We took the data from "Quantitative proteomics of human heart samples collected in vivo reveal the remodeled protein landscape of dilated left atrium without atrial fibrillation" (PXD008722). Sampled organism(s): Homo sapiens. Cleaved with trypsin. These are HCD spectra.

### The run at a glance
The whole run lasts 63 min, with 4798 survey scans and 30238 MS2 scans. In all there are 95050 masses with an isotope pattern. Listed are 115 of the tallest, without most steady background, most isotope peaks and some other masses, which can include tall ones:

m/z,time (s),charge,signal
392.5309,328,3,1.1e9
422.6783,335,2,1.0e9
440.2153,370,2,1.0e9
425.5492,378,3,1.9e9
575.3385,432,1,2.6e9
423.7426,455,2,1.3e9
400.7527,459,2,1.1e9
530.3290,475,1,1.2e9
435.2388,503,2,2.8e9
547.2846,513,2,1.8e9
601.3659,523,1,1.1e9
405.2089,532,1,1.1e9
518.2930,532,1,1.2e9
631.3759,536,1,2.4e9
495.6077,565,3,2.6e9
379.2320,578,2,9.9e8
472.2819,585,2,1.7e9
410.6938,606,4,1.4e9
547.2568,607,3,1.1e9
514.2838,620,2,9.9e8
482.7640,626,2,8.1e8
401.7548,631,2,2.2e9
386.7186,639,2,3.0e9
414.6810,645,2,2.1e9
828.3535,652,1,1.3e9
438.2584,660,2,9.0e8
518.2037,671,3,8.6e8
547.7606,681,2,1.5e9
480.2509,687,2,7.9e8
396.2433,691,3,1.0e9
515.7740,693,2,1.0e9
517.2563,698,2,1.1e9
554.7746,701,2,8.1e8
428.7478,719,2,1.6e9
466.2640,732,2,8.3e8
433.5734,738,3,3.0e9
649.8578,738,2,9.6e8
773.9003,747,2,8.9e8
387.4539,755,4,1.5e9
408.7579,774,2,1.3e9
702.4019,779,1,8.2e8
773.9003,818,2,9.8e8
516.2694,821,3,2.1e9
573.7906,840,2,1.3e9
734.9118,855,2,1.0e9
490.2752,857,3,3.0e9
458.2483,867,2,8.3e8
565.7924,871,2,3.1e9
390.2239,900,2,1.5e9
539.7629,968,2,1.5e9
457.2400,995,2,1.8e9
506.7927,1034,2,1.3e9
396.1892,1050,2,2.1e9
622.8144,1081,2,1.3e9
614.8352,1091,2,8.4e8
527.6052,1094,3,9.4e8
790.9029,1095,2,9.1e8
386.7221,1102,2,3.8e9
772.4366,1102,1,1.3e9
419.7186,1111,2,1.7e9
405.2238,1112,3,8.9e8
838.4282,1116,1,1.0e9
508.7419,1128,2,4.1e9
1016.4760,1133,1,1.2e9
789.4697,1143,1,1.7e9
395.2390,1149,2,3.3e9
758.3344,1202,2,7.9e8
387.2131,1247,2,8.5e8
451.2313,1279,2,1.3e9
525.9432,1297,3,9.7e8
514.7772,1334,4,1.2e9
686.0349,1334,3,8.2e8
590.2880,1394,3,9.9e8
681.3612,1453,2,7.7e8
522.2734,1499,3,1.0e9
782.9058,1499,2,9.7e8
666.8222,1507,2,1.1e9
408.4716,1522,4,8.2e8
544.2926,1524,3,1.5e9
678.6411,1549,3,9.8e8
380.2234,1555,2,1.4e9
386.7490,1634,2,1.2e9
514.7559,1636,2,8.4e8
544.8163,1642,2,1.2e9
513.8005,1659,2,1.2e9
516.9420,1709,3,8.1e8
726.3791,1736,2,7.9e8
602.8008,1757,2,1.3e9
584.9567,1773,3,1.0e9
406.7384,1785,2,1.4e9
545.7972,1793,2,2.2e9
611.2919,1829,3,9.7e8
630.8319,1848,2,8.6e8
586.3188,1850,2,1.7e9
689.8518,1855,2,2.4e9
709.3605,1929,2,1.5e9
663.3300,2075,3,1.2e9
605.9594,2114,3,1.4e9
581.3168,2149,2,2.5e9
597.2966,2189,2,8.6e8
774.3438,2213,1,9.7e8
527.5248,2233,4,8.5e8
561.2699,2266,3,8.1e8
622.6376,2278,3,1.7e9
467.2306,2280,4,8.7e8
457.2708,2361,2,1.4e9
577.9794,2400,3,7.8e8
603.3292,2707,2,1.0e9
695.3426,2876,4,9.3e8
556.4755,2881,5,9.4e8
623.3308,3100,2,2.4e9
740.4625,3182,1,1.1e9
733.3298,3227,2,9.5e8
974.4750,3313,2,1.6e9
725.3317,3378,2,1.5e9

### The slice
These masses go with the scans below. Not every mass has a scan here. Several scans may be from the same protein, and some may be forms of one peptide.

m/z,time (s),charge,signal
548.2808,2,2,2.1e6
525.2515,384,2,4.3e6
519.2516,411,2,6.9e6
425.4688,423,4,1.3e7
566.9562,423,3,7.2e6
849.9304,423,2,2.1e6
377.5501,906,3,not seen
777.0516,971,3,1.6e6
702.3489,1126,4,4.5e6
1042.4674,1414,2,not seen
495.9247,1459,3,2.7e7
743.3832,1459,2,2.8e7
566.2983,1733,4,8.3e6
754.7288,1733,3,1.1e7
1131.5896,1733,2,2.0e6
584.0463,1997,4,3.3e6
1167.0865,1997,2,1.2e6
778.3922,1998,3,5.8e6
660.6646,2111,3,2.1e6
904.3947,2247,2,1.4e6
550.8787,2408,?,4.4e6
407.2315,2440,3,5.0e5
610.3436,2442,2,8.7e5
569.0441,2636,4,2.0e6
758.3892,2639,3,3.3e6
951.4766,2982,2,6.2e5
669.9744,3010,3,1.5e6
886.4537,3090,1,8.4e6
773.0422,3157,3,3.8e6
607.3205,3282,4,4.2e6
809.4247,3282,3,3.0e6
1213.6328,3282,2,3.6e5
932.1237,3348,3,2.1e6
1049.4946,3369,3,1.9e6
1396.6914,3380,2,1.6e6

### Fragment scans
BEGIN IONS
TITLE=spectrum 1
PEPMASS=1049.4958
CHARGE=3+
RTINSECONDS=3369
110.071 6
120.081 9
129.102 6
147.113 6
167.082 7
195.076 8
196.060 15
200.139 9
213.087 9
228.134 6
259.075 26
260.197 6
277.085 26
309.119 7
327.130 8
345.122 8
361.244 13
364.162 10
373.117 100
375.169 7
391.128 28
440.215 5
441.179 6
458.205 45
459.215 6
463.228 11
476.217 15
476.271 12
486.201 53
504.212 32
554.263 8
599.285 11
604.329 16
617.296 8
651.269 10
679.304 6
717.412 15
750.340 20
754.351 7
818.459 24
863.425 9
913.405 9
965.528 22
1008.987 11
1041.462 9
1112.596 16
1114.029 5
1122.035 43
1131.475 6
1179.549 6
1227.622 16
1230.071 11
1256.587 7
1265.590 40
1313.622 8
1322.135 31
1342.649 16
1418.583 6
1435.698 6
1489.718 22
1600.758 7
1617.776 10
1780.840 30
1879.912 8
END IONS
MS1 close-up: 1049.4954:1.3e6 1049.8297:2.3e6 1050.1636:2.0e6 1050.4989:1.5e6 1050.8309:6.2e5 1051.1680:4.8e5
Ions assigned: 110.071 is imm(H), 120.081 is imm(F), 129.102 is y(1)-H2O, 147.113 is y(1), 200.139 is internal NL-CO, 213.087 is b(2)-CH4SO, 228.134 is internal NL, 259.075 is b(2)-H2O, 260.197 is y(2), 277.085 is b(2), 327.130 is b(3)-CH4SO, 361.244 is y(3), 364.162 is internal PEH, 373.117 is b(3)-H2O, 375.169 is internal M[Oxidation]NL, 391.128 is b(3), 440.215 is b(4)-CH4SO, 463.228 is internal PEHV, 476.217 is a(4), 476.271 is y(4), 486.201 is b(4)-H2O, 504.212 is b(4), 599.285 is b(5)-H2O, 604.329 is y(5), 617.296 is b(5), 717.412 is y(6), 754.351 is internal PEHVYQ, 818.459 is y(7), 965.528 is y(8), 1008.987 is y(16)(2+), 1112.596 is y(9), 1122.035 is y(18)(2+), 1179.549 is y(19)(2+), 1227.622 is y(10), 1230.071 is y(20)(2+), 1256.587 is y(21)-H2O(2+), 1265.590 is y(21)(2+), 1313.622 is y(22)-NH3(2+), 1322.135 is y(22)(2+), 1342.649 is y(11), 1435.698 is y(24)(2+), 1489.718 is y(12), 1600.758 is y(13)-NH3, 1617.776 is y(13), 1780.840 is y(14), 1879.912 is y(15)
Putative IDs:
* EM[Oxidation]NLIATDPEHVYQFDDFFTLQDTLK	0.99
From: Collagen alpha-1(XXVIII) chain (COL28A1, Q2UY09)

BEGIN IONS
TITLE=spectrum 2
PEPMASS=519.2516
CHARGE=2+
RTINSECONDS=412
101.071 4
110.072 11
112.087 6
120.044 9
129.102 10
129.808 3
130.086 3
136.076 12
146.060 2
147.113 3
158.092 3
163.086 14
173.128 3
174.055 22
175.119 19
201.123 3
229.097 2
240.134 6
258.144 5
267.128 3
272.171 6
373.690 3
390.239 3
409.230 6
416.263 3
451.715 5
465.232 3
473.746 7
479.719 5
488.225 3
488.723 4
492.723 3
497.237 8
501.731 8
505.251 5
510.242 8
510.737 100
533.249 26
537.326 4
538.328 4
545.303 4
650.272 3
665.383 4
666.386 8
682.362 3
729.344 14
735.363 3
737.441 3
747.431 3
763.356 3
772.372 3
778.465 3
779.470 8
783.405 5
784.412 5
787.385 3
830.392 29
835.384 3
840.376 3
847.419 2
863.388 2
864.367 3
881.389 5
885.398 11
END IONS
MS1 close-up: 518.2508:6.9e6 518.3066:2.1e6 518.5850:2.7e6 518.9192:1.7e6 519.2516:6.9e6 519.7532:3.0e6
Ions assigned: 112.087 is imm(R-NH3), 158.092 is y(1)-NH3, 163.086 is a(1), 175.119 is y(1), 267.128 is y(4)(2+), 373.690 is y(6)(2+), 488.225 is b(4)-NH3, 505.251 is b(4), 510.242 is prec-H2O(2+), 510.737 is prec-NH3(2+), 533.249 is y(4), 729.344 is y(6)-NH3, 830.392 is y(7)-NH3, 835.384 is a(7), 847.419 is y(7), 863.388 is b(7)
Putative IDs:
* W[Trp->Kynurenin]TGRPTC[Carbamidomethyl]R	0.90
From: Complement factor H (CFH, P08603)

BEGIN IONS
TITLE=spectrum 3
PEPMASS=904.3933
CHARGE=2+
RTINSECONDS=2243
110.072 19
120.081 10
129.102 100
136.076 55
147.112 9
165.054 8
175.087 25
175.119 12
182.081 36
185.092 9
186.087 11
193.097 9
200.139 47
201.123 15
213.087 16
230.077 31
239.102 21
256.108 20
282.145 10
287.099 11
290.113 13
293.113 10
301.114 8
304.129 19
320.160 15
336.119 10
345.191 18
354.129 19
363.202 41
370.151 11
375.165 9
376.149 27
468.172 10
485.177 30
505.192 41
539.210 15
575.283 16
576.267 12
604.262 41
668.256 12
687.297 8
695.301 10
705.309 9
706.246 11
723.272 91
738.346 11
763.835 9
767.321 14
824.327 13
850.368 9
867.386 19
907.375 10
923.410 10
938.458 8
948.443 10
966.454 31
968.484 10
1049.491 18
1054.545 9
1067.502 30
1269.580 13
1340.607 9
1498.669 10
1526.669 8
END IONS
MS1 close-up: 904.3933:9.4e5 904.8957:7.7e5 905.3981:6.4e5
Ions assigned: 136.076 is imm(Y), 182.081 is y(1), 185.092 is internal PD-CO, 186.087 is internal AN, 200.139 is b(2), 201.123 is internal VT, 213.087 is internal PD, 230.077 is internal ND, 239.102 is y(2), 287.099 is internal NDG, 293.113 is internal YE, 301.114 is internal AND, 304.129 is internal TW[Oxidation], 336.119 is y(3)-H2O, 345.191 is b(3)-H2O, 354.129 is y(3), 363.202 is b(3), 375.165 is internal TW[Oxidation]A, 376.149 is internal YPD, 468.172 is y(4), 505.192 is internal PDYE, 539.210 is y(5), 575.283 is b(5), 604.262 is internal PDYEV, 705.309 is internal PDYEVT, 723.272 is y(6)-H2O, 738.346 is b(6), 824.327 is y(7)-H2O, 850.368 is b(7)-NH3, 867.386 is b(7), 938.458 is a(8), 948.443 is b(8)-H2O, 966.454 is b(8), 1049.491 is b(9)-H2O, 1067.502 is b(9), 1269.580 is b(10), 1340.607 is b(11)
Putative IDs:
* AKYPDYEVTW[Oxidation]ANDGY	0.90
From: 14 kDa phosphohistidine phosphatase (PHPT1, Q9NRX4)

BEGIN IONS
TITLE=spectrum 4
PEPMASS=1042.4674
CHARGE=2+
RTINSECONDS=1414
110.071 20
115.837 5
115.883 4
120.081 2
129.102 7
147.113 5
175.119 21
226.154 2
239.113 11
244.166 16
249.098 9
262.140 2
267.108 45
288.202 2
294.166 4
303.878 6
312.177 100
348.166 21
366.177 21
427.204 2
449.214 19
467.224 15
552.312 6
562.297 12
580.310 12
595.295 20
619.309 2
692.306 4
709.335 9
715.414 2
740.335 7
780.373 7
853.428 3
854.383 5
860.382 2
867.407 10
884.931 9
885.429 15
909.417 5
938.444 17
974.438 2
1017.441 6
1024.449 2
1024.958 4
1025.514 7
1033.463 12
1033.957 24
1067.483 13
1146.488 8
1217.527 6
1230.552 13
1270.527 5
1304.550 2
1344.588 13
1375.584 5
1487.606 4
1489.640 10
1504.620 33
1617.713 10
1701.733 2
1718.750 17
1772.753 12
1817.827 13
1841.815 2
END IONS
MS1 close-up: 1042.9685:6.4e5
Ions assigned: 110.071 is imm(H), 175.119 is y(1), 239.113 is a(2), 249.098 is b(2)-H2O, 267.108 is b(2), 294.166 is y(2)-H2O, 312.177 is y(2), 348.166 is b(3)-H2O, 366.177 is b(3), 427.204 is y(3), 449.214 is b(4)-H2O, 467.224 is b(4), 552.312 is a(5), 562.297 is b(5)-H2O, 580.310 is b(5), 595.295 is y(5), 692.306 is y(6)-NH3, 709.335 is y(6), 740.335 is b(6), 780.373 is y(7), 854.383 is b(7), 867.407 is y(8), 909.417 is y(16)(2+), 938.444 is y(9), 1017.441 is b(8), 1033.463 is prec-H2O(2+), 1033.957 is prec-NH3(2+), 1067.483 is y(10), 1146.488 is b(9), 1217.527 is b(10), 1230.552 is y(11), 1304.550 is b(11), 1344.588 is y(12), 1375.584 is b(12), 1487.606 is y(13)-NH3, 1489.640 is b(13), 1504.620 is y(13), 1617.713 is y(14), 1701.733 is y(15)-NH3, 1718.750 is y(15), 1772.753 is b(16), 1817.827 is y(16)
Putative IDs:
* HEVTIC[Carbamidomethyl]NYEASANPADHR	0.99
From: PITH domain-containing protein 1 (PITHD1, Q9GZP4)

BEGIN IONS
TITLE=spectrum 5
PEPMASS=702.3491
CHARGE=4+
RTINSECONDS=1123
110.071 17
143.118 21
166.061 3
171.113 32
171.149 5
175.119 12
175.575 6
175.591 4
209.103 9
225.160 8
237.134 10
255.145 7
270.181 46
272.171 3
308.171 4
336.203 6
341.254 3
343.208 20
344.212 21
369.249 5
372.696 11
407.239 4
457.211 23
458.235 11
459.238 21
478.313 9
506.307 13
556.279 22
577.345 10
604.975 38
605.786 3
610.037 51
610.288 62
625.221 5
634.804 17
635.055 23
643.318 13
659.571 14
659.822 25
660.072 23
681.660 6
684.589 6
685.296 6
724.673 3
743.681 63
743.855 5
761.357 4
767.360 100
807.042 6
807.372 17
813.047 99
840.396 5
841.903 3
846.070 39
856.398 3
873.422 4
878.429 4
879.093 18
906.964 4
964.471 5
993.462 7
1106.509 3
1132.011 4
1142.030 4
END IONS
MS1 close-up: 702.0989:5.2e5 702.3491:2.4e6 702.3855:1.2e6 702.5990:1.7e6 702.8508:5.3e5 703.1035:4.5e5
Ions assigned: none made
Putative IDs: not identified

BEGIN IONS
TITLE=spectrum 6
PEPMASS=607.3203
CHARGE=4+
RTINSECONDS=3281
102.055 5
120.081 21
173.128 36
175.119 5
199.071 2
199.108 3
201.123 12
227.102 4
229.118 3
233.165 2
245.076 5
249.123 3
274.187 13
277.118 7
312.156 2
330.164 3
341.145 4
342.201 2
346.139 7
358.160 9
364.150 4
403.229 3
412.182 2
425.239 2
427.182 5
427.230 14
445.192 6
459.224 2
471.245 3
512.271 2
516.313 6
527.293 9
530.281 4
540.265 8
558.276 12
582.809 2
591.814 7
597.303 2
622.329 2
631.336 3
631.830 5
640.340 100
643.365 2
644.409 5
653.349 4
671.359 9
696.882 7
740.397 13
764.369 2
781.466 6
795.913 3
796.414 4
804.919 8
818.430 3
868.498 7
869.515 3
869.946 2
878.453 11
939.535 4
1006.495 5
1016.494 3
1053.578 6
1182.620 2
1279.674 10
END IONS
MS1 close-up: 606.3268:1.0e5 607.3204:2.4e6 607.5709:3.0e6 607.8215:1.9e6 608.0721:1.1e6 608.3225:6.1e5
Ions assigned: 102.055 is imm(E), 120.081 is imm(F), 173.128 is a(2), 175.119 is y(1), 199.108 is internal PE-CO, 201.123 is b(2), 227.102 is internal PE, 229.118 is internal DL, 245.076 is internal ED, 249.123 is internal FE-CO, 274.187 is y(2), 277.118 is internal FE, 312.156 is b(3)-H2O, 330.164 is b(3), 341.145 is internal PEN, 342.201 is internal DLI, 346.139 is internal FES-H2O, 358.160 is internal LED, 364.150 is internal FES, 403.229 is y(3), 412.182 is internal PENA, 427.182 is b(4)-H2O, 427.230 is y(11)(3+), 445.192 is b(4), 471.245 is internal LEDL, 516.313 is y(4), 527.293 is y(9)(2+), 530.281 is a(5), 540.265 is b(5)-H2O, 558.276 is b(5), 582.809 is y(10)-H2O(2+), 591.814 is y(10)(2+), 631.336 is y(11)-H2O(2+), 631.830 is y(11)-NH3(2+), 640.340 is y(11)(2+), 643.365 is a(6), 644.409 is y(5), 653.349 is b(6)-H2O, 671.359 is b(6), 696.882 is y(12)(2+), 740.397 is y(13)(2+), 781.466 is y(6), 795.913 is y(14)-H2O(2+), 796.414 is y(14)-NH3(2+), 804.919 is y(14)(2+), 818.430 is b(7), 868.498 is y(7), 869.946 is y(15)-NH3(2+), 878.453 is y(15)(2+), 939.535 is y(8), 1016.494 is b(9)-H2O, 1053.578 is y(9), 1182.620 is y(10), 1279.674 is y(11)
Putative IDs:
* SLEDLIFESLPENASHKLEVR	0.99
From: Arginyl-tRNA--protein transferase 1 (ATE1, O95260)

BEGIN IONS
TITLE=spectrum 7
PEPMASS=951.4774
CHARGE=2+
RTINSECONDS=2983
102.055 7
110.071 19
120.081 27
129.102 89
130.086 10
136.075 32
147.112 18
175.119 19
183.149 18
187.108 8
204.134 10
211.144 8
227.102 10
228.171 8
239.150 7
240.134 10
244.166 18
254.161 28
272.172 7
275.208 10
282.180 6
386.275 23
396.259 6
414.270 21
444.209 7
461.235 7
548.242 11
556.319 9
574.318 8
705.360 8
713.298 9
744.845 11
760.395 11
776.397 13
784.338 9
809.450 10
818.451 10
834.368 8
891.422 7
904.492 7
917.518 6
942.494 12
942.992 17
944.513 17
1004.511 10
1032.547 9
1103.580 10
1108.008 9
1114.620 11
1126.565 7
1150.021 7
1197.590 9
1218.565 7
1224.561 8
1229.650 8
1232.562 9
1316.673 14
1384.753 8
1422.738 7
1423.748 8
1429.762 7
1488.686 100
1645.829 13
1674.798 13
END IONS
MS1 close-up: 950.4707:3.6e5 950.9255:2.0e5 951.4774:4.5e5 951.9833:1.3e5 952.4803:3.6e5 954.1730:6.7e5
Ions assigned: none made
Putative IDs: none found

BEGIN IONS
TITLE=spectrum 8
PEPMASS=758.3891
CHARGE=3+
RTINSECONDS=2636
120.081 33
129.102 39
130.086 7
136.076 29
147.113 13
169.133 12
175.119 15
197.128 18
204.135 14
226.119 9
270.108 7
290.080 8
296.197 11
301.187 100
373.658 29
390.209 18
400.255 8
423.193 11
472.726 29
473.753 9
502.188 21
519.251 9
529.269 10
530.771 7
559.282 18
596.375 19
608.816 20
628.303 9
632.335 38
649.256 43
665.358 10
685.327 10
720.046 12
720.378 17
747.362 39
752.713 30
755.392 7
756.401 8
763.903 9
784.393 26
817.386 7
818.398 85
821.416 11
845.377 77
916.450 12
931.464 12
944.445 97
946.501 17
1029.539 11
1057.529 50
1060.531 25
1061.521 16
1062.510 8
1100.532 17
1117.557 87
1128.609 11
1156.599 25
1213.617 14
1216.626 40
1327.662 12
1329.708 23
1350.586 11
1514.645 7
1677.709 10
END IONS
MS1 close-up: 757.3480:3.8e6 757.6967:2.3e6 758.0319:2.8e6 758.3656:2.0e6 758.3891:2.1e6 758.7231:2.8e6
Ions assigned: 120.081 is imm(F), 169.133 is internal PV-CO, 175.119 is y(1), 197.128 is internal PV, 296.197 is internal PVV, 373.658 is b(6)(2+), 390.209 is y(3), 423.193 is b(7)(2+), 472.726 is b(8)(2+), 473.753 is y(8)(2+), 502.188 is b(4), 519.251 is y(4), 529.269 is b(9)(2+), 530.771 is y(9)(2+), 559.282 is y(10)(2+), 608.816 is y(11)(2+), 632.335 is y(5), 649.256 is b(5), 665.358 is y(12)(2+), 720.046 is y(19)(3+), 720.378 is y(19)(3+) iso1, 747.362 is y(6), 752.713 is prec-NH3(3+), 755.392 is b(14)-NH3(2+), 763.903 is b(14)(2+), 817.386 is a(7), 818.398 is y(7), 821.416 is b(15)(2+), 845.377 is b(7), 916.450 is a(8), 944.445 is b(8), 946.501 is y(8), 1029.539 is a(9), 1057.529 is b(9), 1060.531 is y(9), 1100.532 is y(10)-NH3, 1117.557 is y(10), 1128.609 is a(10), 1156.599 is b(10), 1213.617 is b(11), 1216.626 is y(11), 1327.662 is b(12), 1329.708 is y(12)
Putative IDs:
* DRDDFPVVLVGNKADLESQR	0.99
From: Ras-related protein R-Ras (RRAS, P10301)
Probable second peptide in the scan: VREAGDGVFEC[Carbamidomethyl]EYYPVVPGK (3+), giving 147.113 is y(1), 204.135 is y(2), 301.187 is y(3), 400.255 is y(4), 596.375 is y(6), 628.303 is b(6), 685.327 is b(7), 784.393 is b(8), 931.464 is b(9)

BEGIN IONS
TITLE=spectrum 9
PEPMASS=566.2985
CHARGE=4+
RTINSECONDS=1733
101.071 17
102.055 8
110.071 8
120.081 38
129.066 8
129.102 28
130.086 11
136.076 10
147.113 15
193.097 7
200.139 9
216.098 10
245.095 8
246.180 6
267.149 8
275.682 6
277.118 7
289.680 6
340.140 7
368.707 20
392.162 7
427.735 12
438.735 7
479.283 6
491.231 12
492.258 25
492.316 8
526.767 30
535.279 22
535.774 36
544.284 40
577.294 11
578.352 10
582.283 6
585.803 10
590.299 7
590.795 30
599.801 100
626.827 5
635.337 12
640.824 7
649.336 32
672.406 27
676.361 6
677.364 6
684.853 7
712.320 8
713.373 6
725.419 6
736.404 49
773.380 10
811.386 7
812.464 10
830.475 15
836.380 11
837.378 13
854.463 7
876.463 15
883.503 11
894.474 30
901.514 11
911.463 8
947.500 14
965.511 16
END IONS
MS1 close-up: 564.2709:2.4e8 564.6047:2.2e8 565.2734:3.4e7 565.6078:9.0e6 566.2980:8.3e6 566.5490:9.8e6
Ions assigned: 101.071 is imm(Q), 102.055 is imm(E), 110.071 is imm(H), 120.081 is imm(F), 129.066 is internal AG, 129.102 is y(1)-H2O, 130.086 is y(1)-NH3, 147.113 is y(1), 216.098 is internal SQ, 245.095 is internal PM[Oxidation], 246.180 is y(2), 277.118 is internal FE, 289.680 is b(5)(2+), 368.707 is y(6)(2+), 392.162 is internal PM[Oxidation]F, 427.735 is b(7)(2+), 438.735 is y(8)-H2O(2+), 479.283 is b(4), 491.231 is internal PM[Oxidation]FV, 492.258 is b(8)(2+), 492.316 is y(4), 526.767 is b(9)-H2O(2+), 535.774 is b(9)(2+), 578.352 is b(5), 590.299 is internal PM[Oxidation]FVV, 590.795 is b(10)-H2O(2+), 599.801 is b(10)(2+), 640.824 is b(11)-NH3(2+), 649.336 is b(11)(2+), 672.406 is y(6)-CH4SO, 684.853 is b(12)(2+), 725.419 is b(6), 736.404 is y(6), 830.475 is y(8)-CH4SO, 854.463 is b(7), 876.463 is y(8)-H2O, 894.474 is y(8), 901.514 is y(9)-CH4SO, 947.500 is y(9)-H2O, 965.511 is y(9)
Putative IDs:
* KRGHVFEESQVAGTPM[Oxidation]FVVK	0.99
From: Elongation factor 2 (EEF2, P13639)

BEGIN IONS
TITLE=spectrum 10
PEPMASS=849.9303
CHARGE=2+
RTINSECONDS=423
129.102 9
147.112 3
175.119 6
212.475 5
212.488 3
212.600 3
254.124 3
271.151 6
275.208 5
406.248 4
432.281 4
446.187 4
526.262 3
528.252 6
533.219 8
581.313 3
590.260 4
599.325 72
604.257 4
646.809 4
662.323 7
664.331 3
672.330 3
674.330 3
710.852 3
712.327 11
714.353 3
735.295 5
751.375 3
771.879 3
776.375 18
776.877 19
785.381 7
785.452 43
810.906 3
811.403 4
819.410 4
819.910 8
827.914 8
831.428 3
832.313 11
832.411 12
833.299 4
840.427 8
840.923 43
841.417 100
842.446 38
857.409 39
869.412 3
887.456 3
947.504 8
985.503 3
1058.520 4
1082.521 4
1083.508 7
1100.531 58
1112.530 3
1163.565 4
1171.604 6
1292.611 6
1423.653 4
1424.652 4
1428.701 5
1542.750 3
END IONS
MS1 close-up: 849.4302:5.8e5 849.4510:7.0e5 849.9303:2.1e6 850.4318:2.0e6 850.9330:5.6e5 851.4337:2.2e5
Ions assigned: 175.119 is y(1), 254.124 is b(2)-NH3, 271.151 is b(2), 528.252 is b(4), 581.313 is y(5)-H2O, 599.325 is y(5), 714.353 is y(6), 840.923 is prec-H2O(2+), 841.417 is prec-NH3(2+), 842.446 is y(7), 857.409 is b(7), 985.503 is b(8), 1058.520 is y(9), 1082.521 is b(9)-H2O, 1083.508 is b(9)-NH3, 1100.531 is b(9), 1171.604 is y(10), 1428.701 is y(12)
Putative IDs:
* NRQEITDKDHTVSR	0.98
From: Rho-associated protein kinase 1 (ROCK1, Q13464)

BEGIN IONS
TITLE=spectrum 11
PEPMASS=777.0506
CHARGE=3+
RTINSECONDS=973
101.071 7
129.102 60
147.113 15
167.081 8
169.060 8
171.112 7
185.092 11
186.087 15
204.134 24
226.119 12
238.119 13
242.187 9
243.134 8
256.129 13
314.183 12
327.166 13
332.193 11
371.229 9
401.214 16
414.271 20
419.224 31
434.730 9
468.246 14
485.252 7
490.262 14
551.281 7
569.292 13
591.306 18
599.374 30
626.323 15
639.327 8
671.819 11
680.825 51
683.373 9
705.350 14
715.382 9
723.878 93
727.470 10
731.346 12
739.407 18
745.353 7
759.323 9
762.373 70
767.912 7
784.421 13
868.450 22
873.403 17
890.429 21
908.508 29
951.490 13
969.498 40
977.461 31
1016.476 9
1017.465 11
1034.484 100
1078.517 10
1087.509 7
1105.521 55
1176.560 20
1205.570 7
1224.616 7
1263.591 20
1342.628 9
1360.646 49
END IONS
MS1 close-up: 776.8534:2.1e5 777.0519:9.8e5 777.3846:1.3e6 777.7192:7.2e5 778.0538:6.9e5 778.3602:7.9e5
Ions assigned: 101.071 is imm(Q), 129.102 is y(1)-H2O, 147.113 is y(1), 167.081 is internal SP-H2O, 169.060 is b(2)-NH3, 185.092 is internal SP, 186.087 is b(2), 204.134 is y(2), 226.119 is internal PGA, 238.119 is internal PSA-H2O, 243.134 is internal LE, 256.129 is internal PSA, 314.183 is b(3), 327.166 is internal PSAA, 332.193 is y(3), 401.214 is b(4), 419.224 is y(4), 434.730 is b(9)(2+), 468.246 is internal PGALE, 485.252 is b(10)(2+), 490.262 is y(5), 569.292 is internal PGALET, 591.306 is y(6), 626.323 is b(7), 639.327 is b(14)-H2O(2+), 671.819 is y(15)-H2O(2+), 680.825 is y(15)(2+), 705.350 is y(7), 731.346 is y(16)(2+), 739.407 is b(8), 745.353 is y(8)-NH3, 762.373 is y(8), 868.450 is b(9), 873.403 is y(9)-NH3, 890.429 is y(9), 951.490 is b(10)-H2O, 969.498 is b(10), 977.461 is y(10), 1016.476 is y(11)-H2O, 1017.465 is y(11)-NH3, 1034.484 is y(11), 1087.509 is y(12)-H2O, 1105.521 is y(12), 1176.560 is y(13), 1224.616 is b(13), 1263.591 is y(14), 1342.628 is y(15)-H2O, 1360.646 is y(15)
Putative IDs:
* GQKSPGALETPSAAGSQGNTASQGK	0.99
From: PALM2-AKAP2 fusion protein (PALM2AKAP2, Q9Y2D5)

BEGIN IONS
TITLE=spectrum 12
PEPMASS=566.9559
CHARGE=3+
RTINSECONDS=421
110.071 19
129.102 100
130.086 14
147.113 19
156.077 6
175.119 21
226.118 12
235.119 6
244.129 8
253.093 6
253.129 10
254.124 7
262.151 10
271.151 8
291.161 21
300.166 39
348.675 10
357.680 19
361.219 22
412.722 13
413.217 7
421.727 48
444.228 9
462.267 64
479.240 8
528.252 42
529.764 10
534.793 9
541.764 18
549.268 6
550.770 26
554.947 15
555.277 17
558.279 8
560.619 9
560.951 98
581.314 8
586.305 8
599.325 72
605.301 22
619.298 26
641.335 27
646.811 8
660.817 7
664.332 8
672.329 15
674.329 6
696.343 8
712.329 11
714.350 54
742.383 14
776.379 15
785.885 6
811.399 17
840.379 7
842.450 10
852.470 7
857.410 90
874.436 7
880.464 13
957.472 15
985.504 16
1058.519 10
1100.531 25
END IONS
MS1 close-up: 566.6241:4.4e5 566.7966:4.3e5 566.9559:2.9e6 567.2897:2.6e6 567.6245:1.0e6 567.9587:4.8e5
Same neutral mass as scan 10, in a different charge state and at about the same time. Shared peaks include scan 10's b(7), b(8), b(9), y(1), y(5), y(6), y(7) and y(9).
Ions assigned: 110.071 is imm(H), 175.119 is y(1), 244.129 is internal DK, 253.093 is internal DH, 254.124 is b(2)-NH3, 262.151 is y(2), 271.151 is b(2), 291.161 is y(5)-H2O(2+), 300.166 is y(5)(2+), 348.675 is y(6)-H2O(2+), 357.680 is y(6)(2+), 361.219 is y(3), 412.722 is y(7)-H2O(2+), 413.217 is y(7)-NH3(2+), 421.727 is y(7)(2+), 462.267 is y(4), 479.240 is y(8)(2+), 528.252 is b(4), 529.764 is y(9)(2+), 541.764 is b(9)-H2O(2+), 550.770 is b(9)(2+), 560.951 is prec-H2O(3+), 581.314 is y(5)-H2O, 586.305 is y(10)(2+), 599.325 is y(5), 619.298 is b(10)(2+), 641.335 is b(5), 660.817 is b(11)-H2O(2+), 696.343 is y(6)-H2O, 714.350 is y(6), 742.383 is b(6), 840.379 is b(7)-NH3, 842.450 is y(7), 857.410 is b(7), 957.472 is y(8), 985.504 is b(8), 1058.519 is y(9), 1100.531 is b(9)
Putative IDs:
* NRQEITDKDHTVSR	0.99
From: Rho-associated protein kinase 1 (ROCK1, Q13464)

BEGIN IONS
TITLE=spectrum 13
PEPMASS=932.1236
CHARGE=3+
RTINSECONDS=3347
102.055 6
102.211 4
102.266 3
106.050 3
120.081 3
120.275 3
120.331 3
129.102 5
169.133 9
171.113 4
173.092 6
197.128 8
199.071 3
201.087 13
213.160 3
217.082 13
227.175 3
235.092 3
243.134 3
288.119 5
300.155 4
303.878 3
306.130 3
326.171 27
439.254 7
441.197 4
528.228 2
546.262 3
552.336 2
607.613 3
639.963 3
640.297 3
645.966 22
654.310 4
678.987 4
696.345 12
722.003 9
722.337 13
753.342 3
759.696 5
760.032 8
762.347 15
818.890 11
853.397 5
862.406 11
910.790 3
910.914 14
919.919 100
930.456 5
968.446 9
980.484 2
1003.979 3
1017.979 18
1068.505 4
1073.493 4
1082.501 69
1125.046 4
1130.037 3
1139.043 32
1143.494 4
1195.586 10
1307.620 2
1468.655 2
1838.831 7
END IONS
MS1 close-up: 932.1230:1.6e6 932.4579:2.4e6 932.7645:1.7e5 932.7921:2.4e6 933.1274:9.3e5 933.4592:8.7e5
Ions assigned: 102.055 is imm(E), 106.050 is y(1), 120.081 is imm(F), 169.133 is internal VP-CO, 171.113 is internal VA, 173.092 is internal AE-CO, 197.128 is internal VP, 201.087 is internal AE, 213.160 is internal LV, 217.082 is y(2)-H2O, 227.175 is internal LL, 235.092 is y(2), 243.134 is internal EL, 288.119 is y(3)-H2O, 300.155 is internal VAE, 306.130 is y(3), 326.171 is internal PVE, 439.254 is internal PVEL, 441.197 is internal DPVE, 552.336 is internal PVELL, 654.310 is b(10)(2+), 696.345 is b(5), 753.342 is b(12)-H2O(2+), 762.347 is b(12)(2+), 818.890 is b(13)(2+), 853.397 is b(14)-H2O(2+), 862.406 is b(14)(2+), 910.914 is b(15)-H2O(2+), 919.919 is b(15)(2+), 930.456 is b(7), 968.446 is b(16)(2+), 1017.979 is b(17)(2+), 1073.493 is b(18)-H2O(2+), 1082.501 is b(18)(2+), 1130.037 is b(19)-H2O(2+), 1139.043 is b(19)(2+), 1195.586 is b(20)(2+), 1307.620 is b(10), 1838.831 is b(15)
Putative IDs:
* YRSW[Trp->Kynurenin]VPHTFESELSDPVELLVAES	0.85
* something else	0.15
From: Alpha-1B-glycoprotein (A1BG, P04217)

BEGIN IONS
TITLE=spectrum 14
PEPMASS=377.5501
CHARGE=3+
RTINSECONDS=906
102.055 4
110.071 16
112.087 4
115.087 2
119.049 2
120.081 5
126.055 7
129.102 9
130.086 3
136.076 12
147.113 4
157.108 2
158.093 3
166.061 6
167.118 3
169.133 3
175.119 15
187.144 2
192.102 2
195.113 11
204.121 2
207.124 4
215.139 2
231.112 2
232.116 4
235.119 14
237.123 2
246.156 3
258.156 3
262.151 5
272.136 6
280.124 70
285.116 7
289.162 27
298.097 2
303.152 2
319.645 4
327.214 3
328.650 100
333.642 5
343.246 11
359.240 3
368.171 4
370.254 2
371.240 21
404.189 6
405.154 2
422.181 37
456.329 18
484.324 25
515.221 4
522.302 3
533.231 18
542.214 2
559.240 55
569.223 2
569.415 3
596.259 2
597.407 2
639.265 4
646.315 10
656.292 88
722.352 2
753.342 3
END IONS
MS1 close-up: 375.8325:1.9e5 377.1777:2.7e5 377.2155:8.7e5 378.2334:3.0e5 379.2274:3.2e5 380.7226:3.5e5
Ions assigned: 102.055 is imm(E), 112.087 is imm(R-NH3), 157.108 is y(1)-H2O, 158.093 is y(1)-NH3, 175.119 is y(1), 258.156 is b(2), 272.136 is y(2)-NH3, 289.162 is y(2), 343.246 is a(3), 371.240 is b(3), 404.189 is y(3), 456.329 is a(4), 484.324 is b(4), 515.221 is y(4)-H2O, 533.231 is y(4), 569.415 is a(5), 597.407 is b(5), 646.315 is y(5)
Putative IDs:
* RTIIIEDNR at M+1	0.99
From: Mitochondrial import inner membrane translocase subunit Tim21 (TIMM21, Q9BVV7)

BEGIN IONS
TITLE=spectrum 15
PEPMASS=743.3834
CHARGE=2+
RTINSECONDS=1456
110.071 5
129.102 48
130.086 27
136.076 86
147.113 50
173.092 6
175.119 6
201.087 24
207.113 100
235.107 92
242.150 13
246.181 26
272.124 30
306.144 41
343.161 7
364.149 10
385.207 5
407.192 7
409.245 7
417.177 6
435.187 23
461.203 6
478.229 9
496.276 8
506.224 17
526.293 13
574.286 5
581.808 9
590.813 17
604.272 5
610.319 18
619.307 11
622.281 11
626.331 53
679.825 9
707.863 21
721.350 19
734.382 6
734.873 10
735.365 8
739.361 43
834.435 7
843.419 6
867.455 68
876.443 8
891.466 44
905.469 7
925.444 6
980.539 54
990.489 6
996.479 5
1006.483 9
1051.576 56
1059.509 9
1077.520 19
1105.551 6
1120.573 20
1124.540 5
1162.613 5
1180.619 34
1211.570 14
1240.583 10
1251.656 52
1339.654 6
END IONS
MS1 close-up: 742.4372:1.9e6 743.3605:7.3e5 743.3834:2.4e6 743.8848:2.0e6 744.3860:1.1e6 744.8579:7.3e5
Ions assigned: 129.102 is y(1)-H2O, 130.086 is y(1)-NH3, 136.076 is imm(Y), 147.113 is y(1), 173.092 is internal AE-CO, 201.087 is internal AE, 207.113 is a(2), 235.107 is b(2), 246.181 is y(2), 272.124 is internal AEA, 306.144 is b(3), 364.149 is internal YAE, 385.207 is internal AEAL, 407.192 is a(4), 409.245 is y(3), 417.177 is b(4)-H2O, 435.187 is b(4), 478.229 is a(5), 496.276 is y(4), 506.224 is b(5), 526.293 is y(9)(2+), 581.808 is y(10)-H2O(2+), 590.813 is y(10)(2+), 610.319 is y(5), 619.307 is b(6), 626.331 is y(11)(2+), 707.863 is y(12)(2+), 721.350 is y(6)-H2O, 734.382 is prec-H2O(2+), 734.873 is prec-NH3(2+), 739.361 is y(6), 867.455 is y(7), 876.443 is b(8), 980.539 is y(8), 990.489 is b(9), 1051.576 is y(9), 1059.509 is b(10)-H2O, 1077.520 is b(10), 1162.613 is y(10)-H2O, 1180.619 is y(10), 1240.583 is b(11), 1251.656 is y(11), 1339.654 is b(12)
Putative IDs:
* AYAEALKENSYVK	0.99
From: Tropomodulin-1 (TMOD1, P28289)

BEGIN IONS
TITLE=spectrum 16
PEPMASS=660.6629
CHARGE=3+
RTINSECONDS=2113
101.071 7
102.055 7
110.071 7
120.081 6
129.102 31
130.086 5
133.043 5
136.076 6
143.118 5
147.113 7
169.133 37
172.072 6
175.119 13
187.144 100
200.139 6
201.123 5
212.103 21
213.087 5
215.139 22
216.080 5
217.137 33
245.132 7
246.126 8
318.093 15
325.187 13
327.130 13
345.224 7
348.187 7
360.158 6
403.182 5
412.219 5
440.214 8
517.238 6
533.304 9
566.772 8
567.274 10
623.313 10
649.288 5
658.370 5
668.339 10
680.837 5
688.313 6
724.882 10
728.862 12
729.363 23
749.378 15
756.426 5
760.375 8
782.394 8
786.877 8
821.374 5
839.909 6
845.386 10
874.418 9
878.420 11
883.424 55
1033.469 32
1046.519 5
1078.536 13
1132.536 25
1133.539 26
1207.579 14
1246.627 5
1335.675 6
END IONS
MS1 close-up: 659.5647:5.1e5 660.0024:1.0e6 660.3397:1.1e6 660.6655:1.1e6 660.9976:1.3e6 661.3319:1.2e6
Ions assigned: 102.055 is imm(E), 129.102 is y(1)-H2O, 130.086 is y(1)-NH3, 147.113 is y(1), 187.144 is a(2), 215.139 is b(2), 318.093 is internal SDD, 348.187 is y(3), 533.304 is y(5), 668.339 is y(12)(2+), 724.882 is y(13)(2+), 749.378 is y(7), 782.394 is y(14)(2+), 839.909 is y(15)(2+), 874.418 is y(16)-H2O(2+), 878.420 is y(8), 883.424 is y(16)(2+), 1078.536 is y(10), 1207.579 is y(11), 1335.675 is y(12)
Putative IDs:
* TLSDDIKESLESEGKNSK	0.99
From: Arginyl-tRNA--protein transferase 1 (ATE1, O95260)

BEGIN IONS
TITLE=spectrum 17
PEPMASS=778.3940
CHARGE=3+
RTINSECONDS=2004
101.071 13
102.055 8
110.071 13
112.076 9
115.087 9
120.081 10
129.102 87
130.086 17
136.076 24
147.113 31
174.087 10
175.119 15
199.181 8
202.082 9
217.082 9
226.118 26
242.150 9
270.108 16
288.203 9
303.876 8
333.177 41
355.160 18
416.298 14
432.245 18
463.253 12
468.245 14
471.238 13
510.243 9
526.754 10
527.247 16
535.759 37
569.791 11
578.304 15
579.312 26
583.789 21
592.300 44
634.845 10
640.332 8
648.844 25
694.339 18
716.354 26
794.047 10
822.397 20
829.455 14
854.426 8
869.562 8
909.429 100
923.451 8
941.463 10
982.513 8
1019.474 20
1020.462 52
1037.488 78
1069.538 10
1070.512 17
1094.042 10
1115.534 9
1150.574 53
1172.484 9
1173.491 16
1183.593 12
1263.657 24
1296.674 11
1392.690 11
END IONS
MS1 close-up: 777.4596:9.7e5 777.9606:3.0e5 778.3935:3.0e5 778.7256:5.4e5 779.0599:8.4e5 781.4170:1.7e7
Ions assigned: 101.071 is imm(Q), 102.055 is imm(E), 120.081 is imm(F), 129.102 is y(1)-H2O, 130.086 is y(1)-NH3, 147.113 is y(1), 174.087 is a(2), 202.082 is b(2), 226.118 is internal PQ, 242.150 is internal LQ, 333.177 is y(3), 355.160 is internal EPQ, 432.245 is y(4), 468.245 is internal PQEL, 471.238 is b(8)(2+), 510.243 is y(9)-H2O(2+), 526.754 is b(9)-H2O(2+), 527.247 is b(9)-NH3(2+), 535.759 is b(9)(2+), 579.312 is y(5), 583.789 is b(10)-NH3(2+), 592.300 is b(10)(2+), 640.332 is b(11)-NH3(2+), 648.844 is b(11)(2+), 694.339 is y(6), 716.354 is b(6), 822.397 is y(7), 909.429 is y(8), 923.451 is b(8)-H2O, 941.463 is b(8), 1019.474 is y(9)-H2O, 1020.462 is y(9)-NH3, 1037.488 is y(9), 1070.512 is b(9), 1150.574 is y(10), 1183.593 is b(10), 1263.657 is y(11), 1296.674 is b(11), 1392.690 is y(12)
Putative IDs:
* NSKKEEPQELLQSQDFVGEK	0.99
From: Arginyl-tRNA--protein transferase 1 (ATE1, O95260)

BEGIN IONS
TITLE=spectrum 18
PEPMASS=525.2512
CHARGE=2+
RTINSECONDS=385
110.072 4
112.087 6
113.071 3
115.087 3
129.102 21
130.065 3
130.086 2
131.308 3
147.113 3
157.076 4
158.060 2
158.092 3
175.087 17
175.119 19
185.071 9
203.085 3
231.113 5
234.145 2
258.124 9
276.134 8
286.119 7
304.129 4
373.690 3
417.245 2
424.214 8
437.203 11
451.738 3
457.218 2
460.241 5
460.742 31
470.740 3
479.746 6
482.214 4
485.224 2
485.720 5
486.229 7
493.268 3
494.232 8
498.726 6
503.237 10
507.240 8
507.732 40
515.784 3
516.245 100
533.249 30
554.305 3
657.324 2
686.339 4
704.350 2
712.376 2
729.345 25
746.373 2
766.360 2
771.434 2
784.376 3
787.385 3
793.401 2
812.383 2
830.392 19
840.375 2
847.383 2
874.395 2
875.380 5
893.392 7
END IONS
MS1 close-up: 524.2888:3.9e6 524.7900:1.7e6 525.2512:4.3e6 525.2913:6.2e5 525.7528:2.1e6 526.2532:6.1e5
Compared with scan 2, the neutral mass is about 12.00 Da heavier. Shared peaks include scan 2's y(1), y(4) and y(6)(2+). Shifted by that mass: that scan's b(7) to 875.380.
Ions assigned: 112.087 is imm(R-NH3), 158.092 is y(1)-NH3, 175.087 is a(1), 175.119 is y(1), 258.124 is y(4)-H2O(2+), 276.134 is a(2), 286.119 is b(2)-H2O, 304.129 is b(2), 373.690 is y(6)(2+), 424.214 is y(7)(2+), 516.245 is prec-H2O(2+), 533.249 is y(4), 729.345 is y(6)-NH3, 746.373 is y(6), 830.392 is y(7)-NH3, 847.383 is a(7), 875.380 is b(7)
Putative IDs:
* W[Oxidation]TGRPTC[Carbamidomethyl]R	0.90
From: Complement factor H (CFH, P08603)

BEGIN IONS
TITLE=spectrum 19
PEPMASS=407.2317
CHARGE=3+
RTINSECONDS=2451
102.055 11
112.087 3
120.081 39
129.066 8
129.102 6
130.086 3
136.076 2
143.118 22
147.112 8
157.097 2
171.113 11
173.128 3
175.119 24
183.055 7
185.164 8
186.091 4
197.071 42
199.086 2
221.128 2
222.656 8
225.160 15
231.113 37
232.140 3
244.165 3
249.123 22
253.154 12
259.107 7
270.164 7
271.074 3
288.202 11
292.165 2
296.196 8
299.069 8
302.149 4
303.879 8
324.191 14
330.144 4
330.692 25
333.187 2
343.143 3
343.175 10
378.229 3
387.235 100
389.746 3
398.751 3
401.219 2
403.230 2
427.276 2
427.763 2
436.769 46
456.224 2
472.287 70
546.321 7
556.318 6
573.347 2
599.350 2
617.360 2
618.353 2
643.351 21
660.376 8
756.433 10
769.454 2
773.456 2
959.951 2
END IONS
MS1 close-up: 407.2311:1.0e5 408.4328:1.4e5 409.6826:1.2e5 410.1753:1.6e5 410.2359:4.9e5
Ions assigned: 102.055 is a(1), 112.087 is imm(R-NH3), 120.081 is imm(F), 143.118 is internal AV-CO, 171.113 is internal AV, 175.119 is y(1), 222.656 is y(3)(2+), 249.123 is a(2), 259.107 is b(2)-H2O, 330.144 is b(3)-H2O, 330.692 is y(5)(2+), 378.229 is y(6)-H2O(2+), 387.235 is y(6)(2+), 427.276 is y(3)-NH3, 427.763 is y(7)-H2O(2+), 436.769 is y(7)(2+), 472.287 is y(8)(2+), 556.318 is y(4)-NH3, 573.347 is y(4), 643.351 is y(5)-NH3, 660.376 is y(5), 756.433 is y(6)-NH3, 773.456 is y(6)
Putative IDs:
* EFAVLSELRR	0.99
From: Ral guanine nucleotide dissociation stimulator-like 2 (RGL2, O15211)

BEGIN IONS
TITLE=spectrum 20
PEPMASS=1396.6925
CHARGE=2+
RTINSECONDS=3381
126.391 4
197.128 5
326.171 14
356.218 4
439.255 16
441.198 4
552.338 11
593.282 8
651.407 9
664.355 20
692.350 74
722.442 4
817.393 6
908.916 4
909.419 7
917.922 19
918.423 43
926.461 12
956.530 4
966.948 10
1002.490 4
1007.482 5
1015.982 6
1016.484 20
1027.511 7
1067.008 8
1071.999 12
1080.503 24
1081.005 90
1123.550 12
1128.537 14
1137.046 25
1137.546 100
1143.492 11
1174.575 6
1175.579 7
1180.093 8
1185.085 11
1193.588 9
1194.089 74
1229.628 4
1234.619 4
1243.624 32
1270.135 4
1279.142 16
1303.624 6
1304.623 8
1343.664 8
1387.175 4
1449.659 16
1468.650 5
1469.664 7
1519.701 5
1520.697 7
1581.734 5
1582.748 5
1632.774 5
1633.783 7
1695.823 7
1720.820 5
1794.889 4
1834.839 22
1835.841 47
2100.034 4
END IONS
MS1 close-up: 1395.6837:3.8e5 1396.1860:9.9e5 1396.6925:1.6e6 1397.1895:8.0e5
Ions assigned: 326.171 is internal PVE, 356.218 is internal ELL, 439.255 is internal PVEL, 441.198 is internal DPVE, 552.338 is internal PVELL, 593.282 is b(4), 651.407 is internal PVELLV, 664.355 is a(5), 692.350 is b(5), 908.916 is b(15)-H2O(2+), 909.419 is b(15)-H2O(2+) iso1, 917.922 is b(15)(2+), 918.423 is b(15)(2+) iso1, 926.461 is b(7), 956.530 is y(9), 1015.982 is b(17)(2+), 1016.484 is b(17)(2+) iso1, 1027.511 is b(8), 1071.999 is b(18)-NH3(2+), 1080.503 is b(18)(2+), 1081.005 is b(18)(2+) iso1, 1128.537 is b(19)-NH3(2+), 1137.046 is b(19)(2+), 1137.546 is b(19)(2+) iso1, 1174.575 is b(9), 1175.579 is b(9) iso1, 1185.085 is b(20)-NH3(2+), 1193.588 is b(20)(2+), 1194.089 is b(20)(2+) iso1, 1234.619 is b(21)-NH3(2+), 1270.135 is b(22)-NH3(2+), 1303.624 is b(10), 1304.623 is b(10) iso1, 1387.175 is prec-NH3(2+), 1519.701 is b(12), 1520.697 is b(12) iso1, 1632.774 is b(13), 1633.783 is b(13) iso1, 1834.839 is b(15), 1835.841 is b(15) iso1
Putative IDs:
* YRSWVPHTFESELSDPVELLVAES at M+2	0.99
From: Alpha-1B-glycoprotein (A1BG, P04217)

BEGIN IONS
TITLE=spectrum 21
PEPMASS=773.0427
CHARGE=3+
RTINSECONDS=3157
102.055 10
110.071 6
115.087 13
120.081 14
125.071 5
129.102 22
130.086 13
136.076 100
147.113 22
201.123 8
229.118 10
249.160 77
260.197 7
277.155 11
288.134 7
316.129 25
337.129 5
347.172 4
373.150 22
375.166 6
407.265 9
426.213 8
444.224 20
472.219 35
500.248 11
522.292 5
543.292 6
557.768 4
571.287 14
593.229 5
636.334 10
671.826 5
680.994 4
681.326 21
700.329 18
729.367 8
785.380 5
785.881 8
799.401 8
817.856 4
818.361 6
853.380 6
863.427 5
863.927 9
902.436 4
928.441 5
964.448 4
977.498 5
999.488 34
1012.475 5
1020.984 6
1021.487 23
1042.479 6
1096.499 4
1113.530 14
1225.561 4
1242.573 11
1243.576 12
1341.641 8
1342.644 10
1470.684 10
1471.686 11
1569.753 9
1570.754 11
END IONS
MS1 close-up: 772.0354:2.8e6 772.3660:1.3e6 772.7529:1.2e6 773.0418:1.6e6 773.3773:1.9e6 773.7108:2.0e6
Ions assigned: 102.055 is imm(E), 110.071 is imm(H), 120.081 is imm(F), 129.102 is y(1)-H2O, 130.086 is y(1)-NH3, 136.076 is imm(Y), 147.113 is y(1), 201.123 is internal VE-CO, 229.118 is internal VE, 249.160 is a(2), 260.197 is y(2), 277.155 is b(2), 288.134 is internal PW[Dioxidation]-CO, 316.129 is internal PW[Dioxidation], 373.150 is internal PW[Dioxidation]G, 375.166 is internal W[Dioxidation]GV, 407.265 is y(3), 472.219 is internal PW[Dioxidation]GV, 500.248 is y(8)(2+), 522.292 is y(4), 571.287 is internal PW[Dioxidation]GVV, 593.229 is internal PEHND, 636.334 is y(5), 680.994 is y(17)(3+), 700.329 is internal PW[Dioxidation]GVVE, 785.380 is y(13)(2+), 785.881 is y(13)(2+) iso1, 863.427 is y(15)(2+), 863.927 is y(15)(2+) iso1, 902.436 is y(7), 999.488 is y(8), 1012.475 is y(17)-NH3(2+), 1020.984 is y(17)(2+), 1096.499 is y(9)-NH3, 1113.530 is y(9), 1242.573 is y(10), 1243.576 is y(10) iso1, 1341.641 is y(11), 1342.644 is y(11) iso1, 1470.684 is y(12), 1471.686 is y(12) iso1, 1569.753 is y(13), 1570.754 is y(13) iso1
Putative IDs:
* LYPW[Dioxidation]GVVEVENPEHNDFLK	0.85
* something else	0.15
From: Septin-2 (SEPTIN2, Q15019)

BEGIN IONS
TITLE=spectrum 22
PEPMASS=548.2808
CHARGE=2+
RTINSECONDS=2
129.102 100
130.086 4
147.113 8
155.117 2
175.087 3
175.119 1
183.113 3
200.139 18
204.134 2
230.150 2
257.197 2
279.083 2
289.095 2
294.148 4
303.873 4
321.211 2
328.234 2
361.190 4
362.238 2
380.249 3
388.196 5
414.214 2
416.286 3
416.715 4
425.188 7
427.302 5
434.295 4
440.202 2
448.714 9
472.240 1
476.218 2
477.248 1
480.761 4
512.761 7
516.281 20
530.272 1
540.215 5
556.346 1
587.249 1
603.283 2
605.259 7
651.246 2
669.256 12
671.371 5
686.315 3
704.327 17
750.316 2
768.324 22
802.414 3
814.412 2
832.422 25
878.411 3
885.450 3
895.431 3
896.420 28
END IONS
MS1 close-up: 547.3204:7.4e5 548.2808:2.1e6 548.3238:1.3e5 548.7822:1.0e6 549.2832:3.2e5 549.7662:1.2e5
Ions assigned: 129.102 is y(1)-H2O, 130.086 is y(1)-NH3, 147.113 is y(1), 183.113 is b(2)-NH3, 200.139 is b(2), 230.150 is y(2)-CH4SO, 294.148 is y(2), 328.234 is b(3), 361.190 is y(3)-CH4SO, 416.715 is y(7)-CH4SO(2+), 425.188 is y(3), 427.302 is b(4), 440.202 is y(7)-NH3(2+), 448.714 is y(7)(2+), 472.240 is internal KVED, 476.218 is y(4)-CH4SO, 480.761 is y(8)-CH4SO(2+), 512.761 is y(8)(2+), 516.281 is prec-CH4SO(2+), 540.215 is y(4), 556.346 is b(5), 605.259 is y(5)-CH4SO, 651.246 is y(5)-H2O, 669.256 is y(5), 671.371 is b(6), 704.327 is y(6)-CH4SO, 750.316 is y(6)-H2O, 768.324 is y(6), 802.414 is b(7), 832.422 is y(7)-CH4SO, 878.411 is y(7)-H2O, 885.450 is b(8)-CH4SO, 896.420 is y(7)
Putative IDs:
* AKKVEDMM[Oxidation]K	0.99
From: Elongation factor 2 (EEF2, P13639)

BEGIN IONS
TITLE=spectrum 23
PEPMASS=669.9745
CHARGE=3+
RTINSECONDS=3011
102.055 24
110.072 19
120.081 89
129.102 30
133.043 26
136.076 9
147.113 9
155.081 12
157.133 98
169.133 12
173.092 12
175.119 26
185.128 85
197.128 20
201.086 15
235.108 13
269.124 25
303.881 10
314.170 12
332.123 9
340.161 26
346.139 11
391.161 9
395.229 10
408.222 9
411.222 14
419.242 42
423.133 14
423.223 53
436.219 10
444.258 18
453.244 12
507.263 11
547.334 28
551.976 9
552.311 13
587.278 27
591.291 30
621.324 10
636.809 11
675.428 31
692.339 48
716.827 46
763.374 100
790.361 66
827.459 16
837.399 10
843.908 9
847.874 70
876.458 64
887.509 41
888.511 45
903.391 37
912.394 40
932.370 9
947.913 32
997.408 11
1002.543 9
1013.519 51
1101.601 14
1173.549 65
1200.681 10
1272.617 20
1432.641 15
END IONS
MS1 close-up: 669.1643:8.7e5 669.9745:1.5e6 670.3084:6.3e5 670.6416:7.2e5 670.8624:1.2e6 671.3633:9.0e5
Ions assigned: 102.055 is imm(E), 110.072 is imm(H), 120.081 is imm(F), 133.043 is imm(C(cam)), 155.081 is internal AT-H2O, 157.133 is a(2), 173.092 is internal AT, 175.119 is y(1), 185.128 is b(2), 201.086 is internal AE, 314.170 is b(3), 419.242 is y(3), 423.133 is internal N[Deamidated]FC[Carbamidomethyl], 507.263 is y(9)(2+), 587.278 is y(10)(2+), 591.291 is y(5), 636.809 is y(11)(2+), 692.339 is y(6), 716.827 is y(12)(2+), 763.374 is y(7), 790.361 is y(13)(2+), 847.874 is y(14)(2+), 876.458 is y(8), 903.391 is y(15)-H2O(2+), 912.394 is y(15)(2+), 947.913 is y(16)(2+), 1013.519 is y(9), 1173.549 is y(10), 1272.617 is y(11), 1432.641 is y(12)
Putative IDs:
* LAEN[Deamidated]FC[Carbamidomethyl]VC[Carbamidomethyl]HLATGDMLR	0.99
From: Adenylate kinase 2, mitochondrial (AK2, P54819)

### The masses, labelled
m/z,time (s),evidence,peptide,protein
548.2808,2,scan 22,AKKVEDMM[Oxidation]K,EEF2
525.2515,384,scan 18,W[Oxidation]TGRPTC[Carbamidomethyl]R,CFH
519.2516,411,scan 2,W[Trp->Kynurenin]TGRPTC[Carbamidomethyl]R,CFH
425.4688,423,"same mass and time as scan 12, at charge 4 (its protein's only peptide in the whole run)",NRQEITDKDHTVSR,ROCK1 (rests on one peptide)
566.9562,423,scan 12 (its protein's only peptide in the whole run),NRQEITDKDHTVSR,ROCK1 (rests on one peptide)
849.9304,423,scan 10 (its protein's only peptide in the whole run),NRQEITDKDHTVSR,ROCK1 (rests on one peptide)
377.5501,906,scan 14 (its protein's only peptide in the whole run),RTIIIEDNR at M+1,TIMM21 (rests on one peptide)
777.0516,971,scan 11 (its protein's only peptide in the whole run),GQKSPGALETPSAAGSQGNTASQGK,PALM2AKAP2 (rests on one peptide)
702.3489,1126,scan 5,no label,-
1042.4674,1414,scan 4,HEVTIC[Carbamidomethyl]NYEASANPADHR,PITHD1
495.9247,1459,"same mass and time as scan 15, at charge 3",AYAEALKENSYVK,TMOD1
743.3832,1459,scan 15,AYAEALKENSYVK,TMOD1
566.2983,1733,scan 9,KRGHVFEESQVAGTPM[Oxidation]FVVK,EEF2
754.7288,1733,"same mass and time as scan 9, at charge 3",KRGHVFEESQVAGTPM[Oxidation]FVVK,EEF2
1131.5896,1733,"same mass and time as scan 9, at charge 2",KRGHVFEESQVAGTPM[Oxidation]FVVK,EEF2
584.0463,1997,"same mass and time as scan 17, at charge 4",NSKKEEPQELLQSQDFVGEK,ATE1
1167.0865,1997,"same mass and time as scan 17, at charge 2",NSKKEEPQELLQSQDFVGEK,ATE1
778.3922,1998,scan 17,NSKKEEPQELLQSQDFVGEK,ATE1
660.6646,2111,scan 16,TLSDDIKESLESEGKNSK,ATE1
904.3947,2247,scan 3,AKYPDYEVTW[Oxidation]ANDGY,PHPT1
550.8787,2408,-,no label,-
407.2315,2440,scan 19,EFAVLSELRR,RGL2
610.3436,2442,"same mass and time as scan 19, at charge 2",EFAVLSELRR,RGL2
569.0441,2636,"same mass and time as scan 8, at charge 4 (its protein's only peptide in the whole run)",DRDDFPVVLVGNKADLESQR,RRAS (rests on one peptide)
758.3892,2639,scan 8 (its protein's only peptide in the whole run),DRDDFPVVLVGNKADLESQR,RRAS (rests on one peptide)
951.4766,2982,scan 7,no label,-
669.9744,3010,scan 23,LAEN[Deamidated]FC[Carbamidomethyl]VC[Carbamidomethyl]HLATGDMLR,AK2
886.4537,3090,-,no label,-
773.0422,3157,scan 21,LYPW[Dioxidation]GVVEVENPEHNDFLK,SEPTIN2
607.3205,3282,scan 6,SLEDLIFESLPENASHKLEVR,ATE1
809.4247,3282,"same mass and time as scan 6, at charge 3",SLEDLIFESLPENASHKLEVR,ATE1
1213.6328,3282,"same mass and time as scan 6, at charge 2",SLEDLIFESLPENASHKLEVR,ATE1
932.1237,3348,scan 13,YRSW[Trp->Kynurenin]VPHTFESELSDPVELLVAES,A1BG
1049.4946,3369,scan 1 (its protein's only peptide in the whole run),EM[Oxidation]NLIATDPEHVYQFDDFFTLQDTLK,COL28A1 (rests on one peptide)
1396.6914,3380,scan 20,YRSWVPHTFESELSDPVELLVAES at M+2,A1BG

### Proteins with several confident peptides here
- Scans 6, 16 and 17: 3 peptides of Arginyl-tRNA--protein transferase 1 (ATE1, O95260). These scans cover residues 142-176 and 253-273 of its 518 residues.
- Scans 9 and 22: 2 peptides of Elongation factor 2 (EEF2, P13639). These scans cover residues 250-258 and 766-785 of its 858 residues.